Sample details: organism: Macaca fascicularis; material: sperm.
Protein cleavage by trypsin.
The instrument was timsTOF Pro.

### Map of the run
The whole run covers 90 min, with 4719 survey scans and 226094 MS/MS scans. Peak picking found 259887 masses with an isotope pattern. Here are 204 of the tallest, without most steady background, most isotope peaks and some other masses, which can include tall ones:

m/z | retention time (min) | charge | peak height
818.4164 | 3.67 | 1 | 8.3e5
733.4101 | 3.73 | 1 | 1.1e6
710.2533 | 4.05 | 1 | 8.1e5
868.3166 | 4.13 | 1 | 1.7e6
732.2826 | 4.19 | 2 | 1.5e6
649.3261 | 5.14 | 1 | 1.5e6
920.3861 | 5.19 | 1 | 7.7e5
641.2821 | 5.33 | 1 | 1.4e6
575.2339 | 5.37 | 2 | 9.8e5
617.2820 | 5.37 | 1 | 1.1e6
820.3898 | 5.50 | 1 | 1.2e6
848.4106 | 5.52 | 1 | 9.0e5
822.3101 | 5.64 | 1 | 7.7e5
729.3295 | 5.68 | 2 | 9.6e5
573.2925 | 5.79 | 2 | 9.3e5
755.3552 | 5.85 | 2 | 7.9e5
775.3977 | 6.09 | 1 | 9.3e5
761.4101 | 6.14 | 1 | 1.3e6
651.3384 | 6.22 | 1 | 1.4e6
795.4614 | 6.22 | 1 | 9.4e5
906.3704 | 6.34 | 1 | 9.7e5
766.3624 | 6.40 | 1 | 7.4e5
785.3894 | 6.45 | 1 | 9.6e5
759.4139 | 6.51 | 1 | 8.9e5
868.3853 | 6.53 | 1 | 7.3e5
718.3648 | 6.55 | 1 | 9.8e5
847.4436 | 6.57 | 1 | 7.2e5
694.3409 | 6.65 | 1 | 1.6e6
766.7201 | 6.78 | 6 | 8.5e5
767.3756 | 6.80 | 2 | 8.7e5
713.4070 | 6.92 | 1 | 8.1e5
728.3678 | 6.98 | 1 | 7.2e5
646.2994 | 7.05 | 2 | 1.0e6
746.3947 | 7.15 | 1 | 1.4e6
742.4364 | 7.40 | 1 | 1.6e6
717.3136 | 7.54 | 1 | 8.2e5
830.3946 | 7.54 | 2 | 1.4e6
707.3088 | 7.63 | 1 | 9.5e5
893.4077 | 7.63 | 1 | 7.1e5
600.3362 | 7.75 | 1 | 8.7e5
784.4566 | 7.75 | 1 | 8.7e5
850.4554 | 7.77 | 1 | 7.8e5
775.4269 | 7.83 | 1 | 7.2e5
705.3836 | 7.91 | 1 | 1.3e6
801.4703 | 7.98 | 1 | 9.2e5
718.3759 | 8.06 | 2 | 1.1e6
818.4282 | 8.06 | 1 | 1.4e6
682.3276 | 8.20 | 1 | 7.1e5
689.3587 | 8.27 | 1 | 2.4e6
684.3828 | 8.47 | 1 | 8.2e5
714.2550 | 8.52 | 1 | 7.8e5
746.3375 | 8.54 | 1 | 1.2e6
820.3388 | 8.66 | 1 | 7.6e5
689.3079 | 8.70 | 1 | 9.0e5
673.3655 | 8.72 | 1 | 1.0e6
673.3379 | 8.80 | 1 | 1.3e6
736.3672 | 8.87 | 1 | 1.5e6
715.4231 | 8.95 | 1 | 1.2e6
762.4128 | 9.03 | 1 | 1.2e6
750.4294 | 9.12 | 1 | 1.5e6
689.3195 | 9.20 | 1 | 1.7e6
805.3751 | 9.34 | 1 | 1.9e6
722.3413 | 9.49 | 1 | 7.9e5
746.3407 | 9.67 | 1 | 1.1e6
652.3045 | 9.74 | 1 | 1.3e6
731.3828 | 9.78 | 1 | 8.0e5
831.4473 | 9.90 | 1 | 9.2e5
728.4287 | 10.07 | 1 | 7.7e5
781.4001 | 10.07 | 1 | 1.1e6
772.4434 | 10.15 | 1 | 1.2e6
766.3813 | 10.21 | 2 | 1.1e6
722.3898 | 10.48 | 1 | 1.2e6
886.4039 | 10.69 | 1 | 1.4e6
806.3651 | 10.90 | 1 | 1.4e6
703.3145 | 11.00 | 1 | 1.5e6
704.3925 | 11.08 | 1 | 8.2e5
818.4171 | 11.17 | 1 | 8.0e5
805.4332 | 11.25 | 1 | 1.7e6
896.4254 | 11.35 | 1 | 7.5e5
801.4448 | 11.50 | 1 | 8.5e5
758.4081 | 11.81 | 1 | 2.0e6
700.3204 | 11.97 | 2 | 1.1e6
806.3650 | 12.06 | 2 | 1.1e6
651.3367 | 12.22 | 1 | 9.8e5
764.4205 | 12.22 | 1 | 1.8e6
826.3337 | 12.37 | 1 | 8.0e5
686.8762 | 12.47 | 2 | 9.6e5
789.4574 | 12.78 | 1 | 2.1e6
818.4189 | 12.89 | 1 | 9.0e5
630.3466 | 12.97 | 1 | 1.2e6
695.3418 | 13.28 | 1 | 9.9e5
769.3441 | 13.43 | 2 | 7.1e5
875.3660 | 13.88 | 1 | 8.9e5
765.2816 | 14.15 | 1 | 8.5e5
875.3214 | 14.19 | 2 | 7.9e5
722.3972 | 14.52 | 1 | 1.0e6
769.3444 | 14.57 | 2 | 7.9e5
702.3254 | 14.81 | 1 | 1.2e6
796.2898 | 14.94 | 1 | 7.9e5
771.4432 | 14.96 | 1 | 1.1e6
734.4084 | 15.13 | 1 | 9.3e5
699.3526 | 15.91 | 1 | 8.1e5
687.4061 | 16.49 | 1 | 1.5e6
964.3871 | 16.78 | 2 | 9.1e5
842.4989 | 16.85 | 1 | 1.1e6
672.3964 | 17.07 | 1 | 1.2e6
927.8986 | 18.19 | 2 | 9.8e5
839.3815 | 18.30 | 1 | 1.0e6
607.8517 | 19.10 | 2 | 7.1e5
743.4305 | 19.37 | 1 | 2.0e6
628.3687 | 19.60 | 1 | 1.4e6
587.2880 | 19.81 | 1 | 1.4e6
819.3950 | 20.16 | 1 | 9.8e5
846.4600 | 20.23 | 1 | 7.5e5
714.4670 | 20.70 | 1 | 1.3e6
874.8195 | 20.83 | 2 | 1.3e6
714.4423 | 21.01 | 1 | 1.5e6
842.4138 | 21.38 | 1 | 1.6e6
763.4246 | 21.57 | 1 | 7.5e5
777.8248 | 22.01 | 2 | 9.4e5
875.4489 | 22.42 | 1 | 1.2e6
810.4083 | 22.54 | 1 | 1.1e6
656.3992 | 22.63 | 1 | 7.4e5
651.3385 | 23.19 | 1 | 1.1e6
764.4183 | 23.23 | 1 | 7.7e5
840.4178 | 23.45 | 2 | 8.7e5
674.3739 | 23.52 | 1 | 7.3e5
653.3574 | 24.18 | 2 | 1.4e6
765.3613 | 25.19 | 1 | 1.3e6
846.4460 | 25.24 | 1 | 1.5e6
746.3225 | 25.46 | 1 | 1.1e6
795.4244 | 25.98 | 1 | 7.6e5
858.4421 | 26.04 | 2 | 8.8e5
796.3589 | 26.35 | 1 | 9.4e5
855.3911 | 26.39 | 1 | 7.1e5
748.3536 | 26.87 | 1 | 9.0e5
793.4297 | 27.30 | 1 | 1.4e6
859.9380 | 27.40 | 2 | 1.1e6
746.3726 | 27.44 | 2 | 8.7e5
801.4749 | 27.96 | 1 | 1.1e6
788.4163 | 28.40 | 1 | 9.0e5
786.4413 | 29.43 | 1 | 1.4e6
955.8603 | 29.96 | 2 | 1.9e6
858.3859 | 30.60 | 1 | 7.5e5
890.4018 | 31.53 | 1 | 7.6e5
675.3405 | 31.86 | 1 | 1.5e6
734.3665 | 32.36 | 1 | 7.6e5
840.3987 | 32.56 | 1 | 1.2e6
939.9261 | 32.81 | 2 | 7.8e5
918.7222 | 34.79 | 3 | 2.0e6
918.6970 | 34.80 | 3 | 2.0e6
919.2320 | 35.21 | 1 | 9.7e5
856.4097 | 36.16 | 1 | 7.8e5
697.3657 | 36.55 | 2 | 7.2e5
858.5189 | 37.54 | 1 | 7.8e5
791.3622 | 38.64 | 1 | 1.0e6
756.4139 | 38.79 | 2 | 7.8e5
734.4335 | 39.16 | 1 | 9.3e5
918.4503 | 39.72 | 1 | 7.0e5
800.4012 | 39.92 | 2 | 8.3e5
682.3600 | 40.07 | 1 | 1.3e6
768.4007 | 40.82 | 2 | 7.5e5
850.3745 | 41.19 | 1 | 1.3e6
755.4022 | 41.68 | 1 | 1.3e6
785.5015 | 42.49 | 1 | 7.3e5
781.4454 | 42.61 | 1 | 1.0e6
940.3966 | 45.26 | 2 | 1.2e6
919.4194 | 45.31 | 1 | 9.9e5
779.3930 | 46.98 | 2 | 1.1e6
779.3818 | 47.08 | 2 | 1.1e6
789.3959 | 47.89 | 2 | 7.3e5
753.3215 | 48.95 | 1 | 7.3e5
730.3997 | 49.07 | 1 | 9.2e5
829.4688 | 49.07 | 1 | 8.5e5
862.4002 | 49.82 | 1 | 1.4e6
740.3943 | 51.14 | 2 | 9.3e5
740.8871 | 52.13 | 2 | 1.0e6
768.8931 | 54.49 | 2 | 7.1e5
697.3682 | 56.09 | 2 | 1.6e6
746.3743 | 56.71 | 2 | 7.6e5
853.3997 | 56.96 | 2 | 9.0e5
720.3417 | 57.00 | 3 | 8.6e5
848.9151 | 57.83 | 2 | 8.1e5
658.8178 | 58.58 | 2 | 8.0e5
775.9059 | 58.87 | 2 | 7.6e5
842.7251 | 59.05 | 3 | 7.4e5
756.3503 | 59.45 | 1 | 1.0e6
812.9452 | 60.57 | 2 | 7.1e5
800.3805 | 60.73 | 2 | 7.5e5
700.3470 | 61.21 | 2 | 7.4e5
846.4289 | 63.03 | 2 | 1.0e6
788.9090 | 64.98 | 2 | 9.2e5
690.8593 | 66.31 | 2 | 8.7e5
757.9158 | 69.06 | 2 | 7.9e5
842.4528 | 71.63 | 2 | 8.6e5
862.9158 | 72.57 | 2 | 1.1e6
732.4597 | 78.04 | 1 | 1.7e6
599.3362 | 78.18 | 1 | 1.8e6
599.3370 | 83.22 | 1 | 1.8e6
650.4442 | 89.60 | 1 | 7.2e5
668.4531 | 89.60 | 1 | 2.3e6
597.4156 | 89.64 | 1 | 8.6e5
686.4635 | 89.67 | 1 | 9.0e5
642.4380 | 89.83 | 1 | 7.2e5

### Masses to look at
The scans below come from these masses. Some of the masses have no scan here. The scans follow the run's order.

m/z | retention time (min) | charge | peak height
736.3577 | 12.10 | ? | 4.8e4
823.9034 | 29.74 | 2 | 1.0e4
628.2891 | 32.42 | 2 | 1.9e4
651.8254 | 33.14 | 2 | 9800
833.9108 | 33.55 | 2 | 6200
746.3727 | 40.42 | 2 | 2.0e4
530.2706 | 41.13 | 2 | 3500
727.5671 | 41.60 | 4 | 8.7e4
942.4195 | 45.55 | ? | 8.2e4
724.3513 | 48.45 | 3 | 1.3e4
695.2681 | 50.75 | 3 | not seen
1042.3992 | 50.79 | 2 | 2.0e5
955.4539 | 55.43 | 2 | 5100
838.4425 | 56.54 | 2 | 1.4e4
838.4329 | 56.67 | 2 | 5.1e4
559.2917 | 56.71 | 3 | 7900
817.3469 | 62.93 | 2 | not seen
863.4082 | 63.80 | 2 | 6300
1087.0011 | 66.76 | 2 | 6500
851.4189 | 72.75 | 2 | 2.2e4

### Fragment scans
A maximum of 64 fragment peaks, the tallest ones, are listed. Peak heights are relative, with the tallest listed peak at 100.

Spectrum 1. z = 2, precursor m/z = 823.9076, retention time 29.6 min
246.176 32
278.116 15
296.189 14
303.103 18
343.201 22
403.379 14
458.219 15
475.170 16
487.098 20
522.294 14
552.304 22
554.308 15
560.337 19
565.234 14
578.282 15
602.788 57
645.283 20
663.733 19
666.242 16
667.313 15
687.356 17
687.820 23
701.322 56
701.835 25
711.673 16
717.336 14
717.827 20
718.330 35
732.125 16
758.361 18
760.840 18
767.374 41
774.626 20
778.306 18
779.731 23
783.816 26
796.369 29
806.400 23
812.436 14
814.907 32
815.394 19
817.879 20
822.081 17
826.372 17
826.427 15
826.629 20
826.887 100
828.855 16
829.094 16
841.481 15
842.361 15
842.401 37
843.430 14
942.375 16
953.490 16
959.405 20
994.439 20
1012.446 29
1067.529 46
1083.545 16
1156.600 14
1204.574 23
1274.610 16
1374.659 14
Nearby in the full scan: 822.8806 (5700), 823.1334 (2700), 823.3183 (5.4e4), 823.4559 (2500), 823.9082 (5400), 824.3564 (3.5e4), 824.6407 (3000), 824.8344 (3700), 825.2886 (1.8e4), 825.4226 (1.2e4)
What each peak is: y2 +VK 246.176; y4 +FE 522.294; y9 1067.529; y10 +H 1204.574; y10^2+ 602.788; y11^2+ +E 667.313; y12^2+ +T 717.827; y13^2+ +V 767.374; b7 796.369; b9 +SE 1012.446; b12^2+ +LFE 701.322; y13-H2O^2+ 758.361; b3-H2O 296.189; b9-H2O 994.439; precursor-H2O^2+ 814.907; precursor-NH3^2+ 815.394
Peptide: LVTEHSESELFEVK
ID confidence: secure
Not ruled out: -

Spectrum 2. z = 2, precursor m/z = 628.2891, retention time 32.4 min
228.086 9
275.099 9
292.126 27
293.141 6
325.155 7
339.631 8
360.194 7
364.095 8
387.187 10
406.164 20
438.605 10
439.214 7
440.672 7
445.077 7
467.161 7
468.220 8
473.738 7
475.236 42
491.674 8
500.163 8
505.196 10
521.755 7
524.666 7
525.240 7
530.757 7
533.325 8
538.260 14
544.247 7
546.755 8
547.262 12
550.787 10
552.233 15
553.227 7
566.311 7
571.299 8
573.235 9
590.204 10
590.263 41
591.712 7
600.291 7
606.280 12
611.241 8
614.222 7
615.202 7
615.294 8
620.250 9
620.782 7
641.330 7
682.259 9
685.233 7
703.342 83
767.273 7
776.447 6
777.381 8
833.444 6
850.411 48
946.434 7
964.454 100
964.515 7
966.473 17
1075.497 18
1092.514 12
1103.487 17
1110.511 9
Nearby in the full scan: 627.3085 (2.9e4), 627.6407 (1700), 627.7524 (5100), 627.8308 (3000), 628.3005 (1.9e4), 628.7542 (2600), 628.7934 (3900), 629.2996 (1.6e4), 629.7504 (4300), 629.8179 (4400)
What each peak is: y3 +YHR 475.236; y4 +D 590.263; y5 +L 703.342; y6 +F 850.411; y7 +N 964.454; y8 +Q 1092.514; y8^2+ 546.755; b2 +YQ 292.126; b3 +N 406.164; b4 +F 553.227; y4-NH3 573.235; y7-H2O 946.434; y8-NH3 1075.497; b2-NH3 275.099; a4 525.240
Peptide: YQNFLDYHR
ID confidence: secure
Not ruled out: -

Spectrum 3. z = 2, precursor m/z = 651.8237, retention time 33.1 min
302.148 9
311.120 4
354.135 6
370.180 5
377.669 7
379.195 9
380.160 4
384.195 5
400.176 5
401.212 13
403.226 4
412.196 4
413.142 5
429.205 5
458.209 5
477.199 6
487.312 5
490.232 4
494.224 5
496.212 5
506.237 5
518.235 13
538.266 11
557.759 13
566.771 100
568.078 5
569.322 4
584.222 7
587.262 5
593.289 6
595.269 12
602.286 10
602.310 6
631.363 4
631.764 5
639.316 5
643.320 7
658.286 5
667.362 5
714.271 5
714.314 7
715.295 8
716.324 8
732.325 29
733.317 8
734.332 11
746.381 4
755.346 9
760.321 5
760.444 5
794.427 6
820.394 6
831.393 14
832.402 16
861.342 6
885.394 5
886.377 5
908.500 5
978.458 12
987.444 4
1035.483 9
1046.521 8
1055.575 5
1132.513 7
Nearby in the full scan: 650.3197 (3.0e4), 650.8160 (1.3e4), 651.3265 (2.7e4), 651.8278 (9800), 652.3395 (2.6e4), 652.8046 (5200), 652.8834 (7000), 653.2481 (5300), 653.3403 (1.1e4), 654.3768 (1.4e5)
What each peak is: y3 +MTK 379.195; y4 +D 494.224; y5 +T 595.269; y6 +H 732.325; y7 +V 831.393; y8 +F 978.458; y9 +G 1035.483; y10^2+ +P 566.771; y11^2+ +A 602.286; y4-NH3 477.199; y6-H2O 714.314; y6-NH3 715.295; y10-H2O^2+ 557.759; y11-H2O^2+ 593.289; int. PGF 302.148; int. HTD 354.135; int. PGFV 401.212; int. PGFVHT 639.316
Peptide: VAPGFVHTDMTK
ID confidence: secure
Not ruled out: -

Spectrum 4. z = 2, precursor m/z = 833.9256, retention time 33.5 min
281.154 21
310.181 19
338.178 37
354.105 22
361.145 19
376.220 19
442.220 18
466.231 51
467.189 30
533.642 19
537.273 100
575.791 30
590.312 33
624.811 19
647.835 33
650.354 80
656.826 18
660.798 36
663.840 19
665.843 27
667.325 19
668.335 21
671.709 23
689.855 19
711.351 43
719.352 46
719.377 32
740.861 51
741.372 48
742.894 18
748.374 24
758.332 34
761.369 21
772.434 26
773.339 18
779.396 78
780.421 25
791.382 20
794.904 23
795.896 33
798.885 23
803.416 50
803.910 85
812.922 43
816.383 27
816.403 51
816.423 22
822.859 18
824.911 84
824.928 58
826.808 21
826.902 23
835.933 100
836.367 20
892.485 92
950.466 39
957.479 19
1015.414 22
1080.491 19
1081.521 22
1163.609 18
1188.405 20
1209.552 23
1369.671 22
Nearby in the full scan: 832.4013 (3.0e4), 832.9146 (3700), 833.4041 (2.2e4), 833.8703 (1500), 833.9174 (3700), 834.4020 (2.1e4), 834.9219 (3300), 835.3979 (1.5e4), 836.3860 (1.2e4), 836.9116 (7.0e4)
What each peak is: y2 +YR 338.178; y3 +Q 466.231; y4 +A 537.273; y5 +L 650.354; y6 +E 779.396; y7 +L 892.485; y12-H2O^2+ 711.351; b12-NH3^2+ 656.826; precursor-H2O^2+ 824.911
Peptide: QVAGTM(+15.99)K(+43.01)LELAQYR
ID confidence: uncertain
Not ruled out: -

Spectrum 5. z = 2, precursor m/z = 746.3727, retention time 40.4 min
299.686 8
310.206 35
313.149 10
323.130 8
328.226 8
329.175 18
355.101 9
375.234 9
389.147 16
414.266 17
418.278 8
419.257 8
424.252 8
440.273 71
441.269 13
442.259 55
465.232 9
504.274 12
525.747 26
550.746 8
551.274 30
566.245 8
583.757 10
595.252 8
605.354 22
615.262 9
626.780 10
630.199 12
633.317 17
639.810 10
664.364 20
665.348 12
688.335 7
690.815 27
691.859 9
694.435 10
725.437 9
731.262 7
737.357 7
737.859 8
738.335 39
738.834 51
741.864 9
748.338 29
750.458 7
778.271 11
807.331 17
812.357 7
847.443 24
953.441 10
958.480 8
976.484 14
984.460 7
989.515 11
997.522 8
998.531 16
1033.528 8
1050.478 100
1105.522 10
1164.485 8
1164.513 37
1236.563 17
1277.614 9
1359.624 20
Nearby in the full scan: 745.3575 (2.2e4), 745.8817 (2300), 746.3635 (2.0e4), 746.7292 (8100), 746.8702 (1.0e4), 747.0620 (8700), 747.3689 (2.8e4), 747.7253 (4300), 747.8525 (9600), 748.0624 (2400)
What each peak is: y5 551.274; y6 +I 664.364; y8 +C(+57.02)E 953.441; y9 +P 1050.478; y9^2+ 525.747; y10 +N 1164.513; y11 +I 1277.614; b3 +LTI 328.226; b4 +N 442.259; b3-H2O 310.206; b4-H2O 424.252; a4 414.266; precursor-NH3^2+ 737.859
Peptide: LTINPC(+57.02)EISGYPK
ID confidence: secure
Not ruled out: -

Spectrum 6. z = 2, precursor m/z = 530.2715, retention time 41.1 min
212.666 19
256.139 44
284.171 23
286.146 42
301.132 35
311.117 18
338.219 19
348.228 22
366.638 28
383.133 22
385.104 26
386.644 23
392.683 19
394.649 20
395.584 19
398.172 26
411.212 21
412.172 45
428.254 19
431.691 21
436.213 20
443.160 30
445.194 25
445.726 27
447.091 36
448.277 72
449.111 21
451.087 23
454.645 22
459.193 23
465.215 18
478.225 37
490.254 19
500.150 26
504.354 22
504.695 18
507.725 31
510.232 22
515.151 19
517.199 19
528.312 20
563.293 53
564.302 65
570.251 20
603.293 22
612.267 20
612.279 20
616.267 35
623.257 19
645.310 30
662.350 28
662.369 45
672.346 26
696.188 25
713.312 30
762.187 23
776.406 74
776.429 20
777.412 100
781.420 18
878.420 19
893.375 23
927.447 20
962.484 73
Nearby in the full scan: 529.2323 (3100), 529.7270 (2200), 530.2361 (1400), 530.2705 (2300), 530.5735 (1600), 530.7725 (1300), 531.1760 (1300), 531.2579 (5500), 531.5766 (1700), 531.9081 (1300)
What each peak is: y4 448.277; y5 +D 563.293; y6 +V 662.369; y7 +N 776.406; y8 +W 962.484; b3 +PWN 398.172; b5 +VD 612.279; b6 +T 713.312; a2 256.139
Peptide: PWNVDTLSK
ID confidence: secure
Not ruled out: -

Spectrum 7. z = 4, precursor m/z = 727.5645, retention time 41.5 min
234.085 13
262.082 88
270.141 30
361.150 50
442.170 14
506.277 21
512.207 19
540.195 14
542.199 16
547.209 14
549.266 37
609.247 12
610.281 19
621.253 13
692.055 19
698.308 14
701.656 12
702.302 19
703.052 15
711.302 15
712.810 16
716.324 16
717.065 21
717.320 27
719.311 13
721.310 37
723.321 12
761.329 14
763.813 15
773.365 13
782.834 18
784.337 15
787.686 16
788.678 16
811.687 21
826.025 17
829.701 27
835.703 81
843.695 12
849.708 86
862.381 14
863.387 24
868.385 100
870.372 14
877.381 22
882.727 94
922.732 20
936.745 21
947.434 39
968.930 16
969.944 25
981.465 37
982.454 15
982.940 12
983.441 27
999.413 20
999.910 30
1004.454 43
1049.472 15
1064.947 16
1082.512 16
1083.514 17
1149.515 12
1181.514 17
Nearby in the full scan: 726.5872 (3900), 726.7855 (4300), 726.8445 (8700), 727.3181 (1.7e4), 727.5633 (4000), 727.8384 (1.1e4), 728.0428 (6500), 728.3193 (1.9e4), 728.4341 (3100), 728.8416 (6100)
What each peak is: y4 549.266; y6 +GD 721.310; y7 +F 868.385; y8 +L 981.465; y9 +T 1082.512; y10^2+ +H 610.281; y16^2+ 968.930; y17^2+ +A 1004.454; y20^3+ +ESH 787.686; y21^3+ +D 826.025; y22^3+ +A 849.708; y23^3+ +V 882.727; y24^4+ +C(+57.02) 702.302; b2 +TC(+57.02) 262.082; b3 +V 361.150; b5 +AD 547.209; b16^3+ 609.247; a2 234.085; precursor-NH3^4+ 723.321; y9 iso1 1083.514
Peptide: TC(+57.02)VADESHAGC(+57.02)EK(+43.01)SLHTLFGDELC(+57.02)K
ID confidence: uncertain
Not ruled out: -

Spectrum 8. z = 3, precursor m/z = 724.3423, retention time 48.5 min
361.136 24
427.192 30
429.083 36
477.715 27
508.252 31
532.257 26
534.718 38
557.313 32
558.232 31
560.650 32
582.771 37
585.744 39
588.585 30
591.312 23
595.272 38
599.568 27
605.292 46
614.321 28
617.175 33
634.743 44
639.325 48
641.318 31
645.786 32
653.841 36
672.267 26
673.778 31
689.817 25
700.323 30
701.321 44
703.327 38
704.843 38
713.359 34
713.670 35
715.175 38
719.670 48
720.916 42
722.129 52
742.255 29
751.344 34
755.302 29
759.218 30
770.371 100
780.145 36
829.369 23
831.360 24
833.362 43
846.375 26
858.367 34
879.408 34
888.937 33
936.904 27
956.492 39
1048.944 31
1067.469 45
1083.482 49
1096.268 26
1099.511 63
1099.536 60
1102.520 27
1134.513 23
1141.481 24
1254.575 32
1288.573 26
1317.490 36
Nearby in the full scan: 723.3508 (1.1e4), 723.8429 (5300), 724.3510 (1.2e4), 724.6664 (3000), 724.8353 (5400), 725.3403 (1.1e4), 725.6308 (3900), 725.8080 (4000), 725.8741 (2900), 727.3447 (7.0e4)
What each peak is: y5 639.325; y6 +M 770.371; y9 +SEI 1099.536; b6 700.323; b7 +M 831.360; b11 1288.573; b12^2+ +I 701.321; y4-NH3 508.252
Peptide: AREDIDMQLSEIMNNVHR
ID confidence: probable
Not ruled out: -

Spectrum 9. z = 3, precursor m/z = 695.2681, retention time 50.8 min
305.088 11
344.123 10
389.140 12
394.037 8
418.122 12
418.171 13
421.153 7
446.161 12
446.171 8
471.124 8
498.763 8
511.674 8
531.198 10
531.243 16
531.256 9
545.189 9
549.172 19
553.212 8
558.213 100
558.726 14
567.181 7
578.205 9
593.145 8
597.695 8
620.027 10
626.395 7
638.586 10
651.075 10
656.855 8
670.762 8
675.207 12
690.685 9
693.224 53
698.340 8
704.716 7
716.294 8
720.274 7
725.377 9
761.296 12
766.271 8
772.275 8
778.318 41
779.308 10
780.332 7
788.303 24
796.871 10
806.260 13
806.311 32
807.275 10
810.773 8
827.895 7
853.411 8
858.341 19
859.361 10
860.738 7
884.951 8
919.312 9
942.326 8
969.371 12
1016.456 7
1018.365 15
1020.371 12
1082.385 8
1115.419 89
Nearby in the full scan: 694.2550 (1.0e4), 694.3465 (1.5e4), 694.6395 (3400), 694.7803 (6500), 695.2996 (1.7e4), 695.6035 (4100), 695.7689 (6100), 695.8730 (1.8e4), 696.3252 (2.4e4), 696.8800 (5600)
What each peak is: y6 858.341; y7 +C(+57.02) 1018.365; y8 +P 1115.419; y8^2+ 558.213; b3 +SC(+57.02)G 305.088; b4 +L 418.171; b5 +C(+57.02) 578.205; b6 +D 693.224; b7 +L 806.311; b8 +Y 969.371; b6-H2O 675.207; b7-H2O 788.303; a7 778.318; int. PC(+57.02)C(+57.02)L 531.198; int. C(+57.02)LC(+57.02)D 549.172
Peptide: SC(+57.02)GLC(+57.02)DLYPC(+57.02)C(+57.02)LC(+57.02)DYK
ID confidence: secure
Not ruled out: -

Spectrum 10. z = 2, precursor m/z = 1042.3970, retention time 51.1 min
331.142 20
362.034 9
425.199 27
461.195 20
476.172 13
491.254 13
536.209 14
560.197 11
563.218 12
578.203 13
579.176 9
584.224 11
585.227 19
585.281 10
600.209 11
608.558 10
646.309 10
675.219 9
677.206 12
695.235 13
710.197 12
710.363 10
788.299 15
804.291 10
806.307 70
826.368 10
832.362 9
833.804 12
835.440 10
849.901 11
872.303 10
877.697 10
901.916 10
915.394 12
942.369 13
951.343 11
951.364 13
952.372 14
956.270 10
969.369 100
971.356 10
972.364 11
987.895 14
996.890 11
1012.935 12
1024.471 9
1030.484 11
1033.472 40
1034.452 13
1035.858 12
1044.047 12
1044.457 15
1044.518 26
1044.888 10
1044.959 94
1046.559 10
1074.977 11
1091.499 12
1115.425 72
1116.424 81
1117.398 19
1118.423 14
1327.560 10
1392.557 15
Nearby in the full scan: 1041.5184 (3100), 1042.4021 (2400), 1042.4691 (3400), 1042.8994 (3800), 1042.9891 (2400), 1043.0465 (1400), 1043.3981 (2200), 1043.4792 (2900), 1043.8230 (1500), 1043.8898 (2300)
The same neutral mass as scan 9, in a different charge state and at about the same time. Shared peaks include that scan's b5, b7, b8 and y8.
What each peak is: y3 +DYK 425.199; y4 +C(+57.02) 585.227; y8 1115.425; y12^2+ 833.804; b5 578.203; b7 +DL 806.307; b8 +Y 969.369; b5-H2O 560.197; b6-H2O 675.219; b7-H2O 788.299; b8-H2O 951.364; int. C(+57.02)GL 331.142; b8-H2O iso1 952.372; y8 iso1 1116.424
Peptide: SC(+57.02)GLC(+57.02)DLYPC(+57.02)C(+57.02)LC(+57.02)DYK
ID confidence: probable
Not ruled out: -

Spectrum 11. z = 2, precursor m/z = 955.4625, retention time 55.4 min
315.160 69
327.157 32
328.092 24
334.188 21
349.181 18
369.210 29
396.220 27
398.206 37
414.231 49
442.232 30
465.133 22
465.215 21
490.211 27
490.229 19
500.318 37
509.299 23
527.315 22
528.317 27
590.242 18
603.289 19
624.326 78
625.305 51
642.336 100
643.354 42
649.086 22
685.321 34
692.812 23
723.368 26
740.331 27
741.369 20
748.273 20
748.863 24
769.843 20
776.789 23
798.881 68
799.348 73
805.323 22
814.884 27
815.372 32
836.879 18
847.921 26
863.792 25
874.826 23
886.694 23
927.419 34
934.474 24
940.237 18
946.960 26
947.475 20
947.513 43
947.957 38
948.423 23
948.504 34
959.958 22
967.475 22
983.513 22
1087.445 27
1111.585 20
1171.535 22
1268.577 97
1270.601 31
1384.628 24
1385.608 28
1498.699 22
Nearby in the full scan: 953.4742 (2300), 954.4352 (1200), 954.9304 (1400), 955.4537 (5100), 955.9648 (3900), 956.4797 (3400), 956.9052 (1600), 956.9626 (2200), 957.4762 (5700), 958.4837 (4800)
What each peak is: y3 +SSR 349.181; y7 799.348; y8 +Q 927.419; y10 +ML 1171.535; y11 +P 1268.577; y13^2+ +LD 748.863; y15^2+ +VV 847.921; b3 +QSV 315.160; b4 +V 414.231; b5 +L 527.315; b6 +D 642.336; b9 +PML 983.513; b10 +Q 1111.585; y13-NH3^2+ 740.331; b4-H2O 396.220; b5-H2O 509.299; b6-H2O 624.326; b6-NH3 625.305; precursor-NH3^2+ 946.960
Peptide: QSVVLDPMLQDSTFSSR
ID confidence: secure
Not ruled out: -

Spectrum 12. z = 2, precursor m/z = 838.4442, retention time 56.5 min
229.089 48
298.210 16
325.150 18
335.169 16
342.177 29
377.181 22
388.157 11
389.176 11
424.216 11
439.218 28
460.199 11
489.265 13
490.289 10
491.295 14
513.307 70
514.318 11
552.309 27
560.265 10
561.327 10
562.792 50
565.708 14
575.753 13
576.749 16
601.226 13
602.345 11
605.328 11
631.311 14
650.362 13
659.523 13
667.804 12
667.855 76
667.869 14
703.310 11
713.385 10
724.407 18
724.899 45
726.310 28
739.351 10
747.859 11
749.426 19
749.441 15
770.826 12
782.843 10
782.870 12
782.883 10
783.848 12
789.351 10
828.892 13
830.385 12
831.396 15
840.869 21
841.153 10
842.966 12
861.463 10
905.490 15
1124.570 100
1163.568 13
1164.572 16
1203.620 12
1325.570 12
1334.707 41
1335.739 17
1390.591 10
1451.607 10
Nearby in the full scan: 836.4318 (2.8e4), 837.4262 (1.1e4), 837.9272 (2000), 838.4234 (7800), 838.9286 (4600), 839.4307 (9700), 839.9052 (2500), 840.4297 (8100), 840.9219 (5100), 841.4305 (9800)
What each peak is: y4 513.307; y5 +H 650.362; y6 +V 749.441; y9 +PDY 1124.570; y9^2+ 562.792; y11 +PL 1334.707; y11^2+ 667.869; y12^2+ +L 724.407; b2 +NN 229.089; b3 +L 342.177; b4 +P 439.218; b5 +L 552.309; b10 1163.568; b3-NH3 325.150; b10 iso1 1164.572
Peptide: NNLPLPDYVHPQLR
ID confidence: probable
Not ruled out: -

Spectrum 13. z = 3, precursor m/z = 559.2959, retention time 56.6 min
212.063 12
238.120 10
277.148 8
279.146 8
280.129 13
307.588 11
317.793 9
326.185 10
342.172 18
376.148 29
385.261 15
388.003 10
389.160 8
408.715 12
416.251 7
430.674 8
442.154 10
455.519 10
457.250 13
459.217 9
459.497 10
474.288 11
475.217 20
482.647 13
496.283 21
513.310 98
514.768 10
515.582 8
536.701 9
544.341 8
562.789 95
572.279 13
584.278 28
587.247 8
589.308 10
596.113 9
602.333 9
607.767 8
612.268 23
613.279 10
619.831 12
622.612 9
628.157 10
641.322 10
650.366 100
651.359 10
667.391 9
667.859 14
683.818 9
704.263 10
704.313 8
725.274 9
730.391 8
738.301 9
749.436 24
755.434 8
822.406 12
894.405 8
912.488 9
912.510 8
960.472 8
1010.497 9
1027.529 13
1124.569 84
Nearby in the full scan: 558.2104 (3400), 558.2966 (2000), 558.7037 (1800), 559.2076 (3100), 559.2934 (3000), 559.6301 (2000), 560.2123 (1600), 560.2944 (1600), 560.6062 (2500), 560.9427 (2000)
Same neutral mass as scan 12, in a different charge state and at about the same time. Recurring here: scan 12's b3, y4, y5, y6, y9, y9^2+ and y11^2+.
What each peak is: y3 +QLR 416.251; y4 +P 513.310; y5 +H 650.366; y6 +V 749.436; y7 +Y 912.510; y8 +D 1027.529; y9 +P 1124.569; y9^2+ 562.789; y11^2+ +PL 667.859; b3 +NNL 342.172; y4-NH3 496.283; y8-NH3 1010.497; b2-NH3 212.063; int. PDY 376.148; int. PDYV 475.217; int. PDYVH 612.268
Peptide: NNLPLPDYVHPQLR
ID confidence: secure
Not ruled out: -

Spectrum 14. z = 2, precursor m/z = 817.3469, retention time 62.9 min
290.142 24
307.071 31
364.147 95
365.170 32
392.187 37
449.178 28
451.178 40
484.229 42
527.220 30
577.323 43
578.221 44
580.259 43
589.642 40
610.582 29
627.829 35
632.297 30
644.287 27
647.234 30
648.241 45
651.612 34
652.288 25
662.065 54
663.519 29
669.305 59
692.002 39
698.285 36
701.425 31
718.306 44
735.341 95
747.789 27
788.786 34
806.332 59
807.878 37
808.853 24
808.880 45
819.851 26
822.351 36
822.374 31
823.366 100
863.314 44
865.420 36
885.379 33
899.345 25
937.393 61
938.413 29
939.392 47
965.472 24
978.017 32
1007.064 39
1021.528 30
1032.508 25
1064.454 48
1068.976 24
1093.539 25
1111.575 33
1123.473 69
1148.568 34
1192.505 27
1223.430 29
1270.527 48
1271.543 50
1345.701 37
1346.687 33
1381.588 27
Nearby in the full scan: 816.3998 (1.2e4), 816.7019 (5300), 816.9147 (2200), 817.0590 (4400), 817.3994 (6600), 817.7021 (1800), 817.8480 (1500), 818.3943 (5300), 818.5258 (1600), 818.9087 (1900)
What each peak is: y2 +DR 290.142; y6 735.341; y7 +S 822.374; y8 +D 937.393; y9 +W 1123.473; y10 +F 1270.527; b3 +SFE 364.147; b7 899.345; y6-NH3 718.306; y11-H2O 1381.588; int. FWD 449.178; int. EFWD 578.221
Peptide: SFEFWDSPFNSDR
ID confidence: secure
Not ruled out: -

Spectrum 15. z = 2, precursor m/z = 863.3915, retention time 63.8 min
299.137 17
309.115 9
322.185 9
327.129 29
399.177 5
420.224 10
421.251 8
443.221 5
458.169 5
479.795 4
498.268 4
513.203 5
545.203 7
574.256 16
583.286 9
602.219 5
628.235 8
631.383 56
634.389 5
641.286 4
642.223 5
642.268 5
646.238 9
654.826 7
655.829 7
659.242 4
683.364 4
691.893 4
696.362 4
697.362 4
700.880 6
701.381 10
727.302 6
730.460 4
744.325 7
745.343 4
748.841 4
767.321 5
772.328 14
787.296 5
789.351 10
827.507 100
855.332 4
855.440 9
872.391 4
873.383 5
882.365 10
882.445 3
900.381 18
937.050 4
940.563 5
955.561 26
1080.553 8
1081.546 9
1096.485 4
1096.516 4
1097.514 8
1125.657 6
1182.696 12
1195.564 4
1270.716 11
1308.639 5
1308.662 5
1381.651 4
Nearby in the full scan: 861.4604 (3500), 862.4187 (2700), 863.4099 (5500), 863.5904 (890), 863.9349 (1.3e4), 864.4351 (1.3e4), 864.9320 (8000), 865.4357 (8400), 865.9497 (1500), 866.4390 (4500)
What each peak is: y3 +LC(+57.02)K 420.224; y4 +Y 583.286; y5 +L 696.362; y6 +W 882.445; y8 +PT 1080.553; y9 +D 1195.564; y10 +W 1381.651; b5 646.238; b3-H2O 327.129; b4-H2O 513.203; b5-H2O 628.235
Peptide: ESQWDPTWLYLC(+57.02)K
ID confidence: secure
Not ruled out: -

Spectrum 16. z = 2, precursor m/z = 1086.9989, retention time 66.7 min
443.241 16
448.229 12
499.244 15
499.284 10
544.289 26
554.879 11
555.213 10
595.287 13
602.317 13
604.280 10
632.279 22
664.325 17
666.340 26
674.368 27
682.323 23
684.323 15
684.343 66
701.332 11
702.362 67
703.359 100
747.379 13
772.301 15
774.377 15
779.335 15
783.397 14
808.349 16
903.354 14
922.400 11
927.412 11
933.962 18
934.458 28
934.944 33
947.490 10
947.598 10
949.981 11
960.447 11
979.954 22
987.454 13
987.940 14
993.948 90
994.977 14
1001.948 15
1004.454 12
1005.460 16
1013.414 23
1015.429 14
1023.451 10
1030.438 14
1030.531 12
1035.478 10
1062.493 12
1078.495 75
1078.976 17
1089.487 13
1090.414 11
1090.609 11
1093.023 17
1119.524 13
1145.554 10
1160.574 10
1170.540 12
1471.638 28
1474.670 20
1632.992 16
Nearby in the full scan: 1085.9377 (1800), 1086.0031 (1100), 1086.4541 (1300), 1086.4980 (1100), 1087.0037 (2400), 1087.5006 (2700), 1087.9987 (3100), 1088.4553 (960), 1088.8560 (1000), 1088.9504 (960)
What each peak is: y3 +C(+57.02)LR 448.229; y4 +F 595.287; y5 +S 682.323; y8 +ESD 1013.414; y12 1471.638; b4 443.241; b5 +T 544.289; b7 +GT 702.362; b11 1160.574; y5-H2O 664.325; y6-H2O 779.335; b7-H2O 684.343; a7 674.368; precursor-NH3^2+ 1078.495
Peptide: ISELTGTPFDVESDSFC(+57.02)LR
ID confidence: probable
Not ruled out: -

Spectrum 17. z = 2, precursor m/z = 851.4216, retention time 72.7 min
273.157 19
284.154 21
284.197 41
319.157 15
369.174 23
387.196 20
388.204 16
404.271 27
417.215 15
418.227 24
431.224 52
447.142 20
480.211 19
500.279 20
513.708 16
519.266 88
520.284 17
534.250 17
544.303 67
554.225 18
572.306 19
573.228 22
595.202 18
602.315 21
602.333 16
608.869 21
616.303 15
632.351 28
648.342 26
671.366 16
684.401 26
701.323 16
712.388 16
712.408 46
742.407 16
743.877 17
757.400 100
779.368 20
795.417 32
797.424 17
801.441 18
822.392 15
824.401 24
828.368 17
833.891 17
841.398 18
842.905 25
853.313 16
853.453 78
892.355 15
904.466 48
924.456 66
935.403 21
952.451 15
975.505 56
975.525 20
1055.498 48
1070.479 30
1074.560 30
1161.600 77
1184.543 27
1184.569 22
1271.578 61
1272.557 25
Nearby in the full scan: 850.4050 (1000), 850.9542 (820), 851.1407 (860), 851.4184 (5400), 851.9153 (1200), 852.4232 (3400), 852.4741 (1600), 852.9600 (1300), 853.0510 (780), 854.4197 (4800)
What each peak is: y3 +GDK 319.157; y4 +V 418.227; y5 +T 519.266; y6 +I 632.351; y7 +Y 795.417; y8 +E 924.456; y9 +M 1055.498; y10 +E 1184.543; y11 +S 1271.578; b3 +IGL 284.197; b9 1070.479; y12-NH3^2+ 701.323; b5-H2O 500.279; precursor-NH3^2+ 842.905
Peptide: IGLFSEMEYITVGDK
ID confidence: probable
Not ruled out: -

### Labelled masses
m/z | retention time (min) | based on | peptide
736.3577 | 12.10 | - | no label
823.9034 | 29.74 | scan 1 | LVTEHSESELFEVK
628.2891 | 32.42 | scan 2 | YQNFLDYHR
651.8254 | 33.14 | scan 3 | VAPGFVHTDMTK
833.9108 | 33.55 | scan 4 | QVAGTM(+15.99)K(+43.01)LELAQYR (only a guess)
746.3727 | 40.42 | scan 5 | LTINPC(+57.02)EISGYPK
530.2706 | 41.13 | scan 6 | PWNVDTLSK
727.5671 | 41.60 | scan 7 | TC(+57.02)VADESHAGC(+57.02)EK(+43.01)SLHTLFGDELC(+57.02)K (uncertain)
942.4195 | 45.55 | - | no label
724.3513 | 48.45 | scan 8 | AREDIDMQLSEIMNNVHR
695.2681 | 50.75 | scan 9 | SC(+57.02)GLC(+57.02)DLYPC(+57.02)C(+57.02)LC(+57.02)DYK
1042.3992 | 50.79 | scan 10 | SC(+57.02)GLC(+57.02)DLYPC(+57.02)C(+57.02)LC(+57.02)DYK
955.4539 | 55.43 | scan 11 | QSVVLDPMLQDSTFSSR
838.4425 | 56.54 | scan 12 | NNLPLPDYVHPQLR
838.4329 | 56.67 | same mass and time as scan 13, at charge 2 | NNLPLPDYVHPQLR
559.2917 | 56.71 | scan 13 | NNLPLPDYVHPQLR
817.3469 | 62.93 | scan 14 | SFEFWDSPFNSDR
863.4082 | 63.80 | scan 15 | ESQWDPTWLYLC(+57.02)K
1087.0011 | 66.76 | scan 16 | ISELTGTPFDVESDSFC(+57.02)LR
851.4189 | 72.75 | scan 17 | IGLFSEMEYITVGDK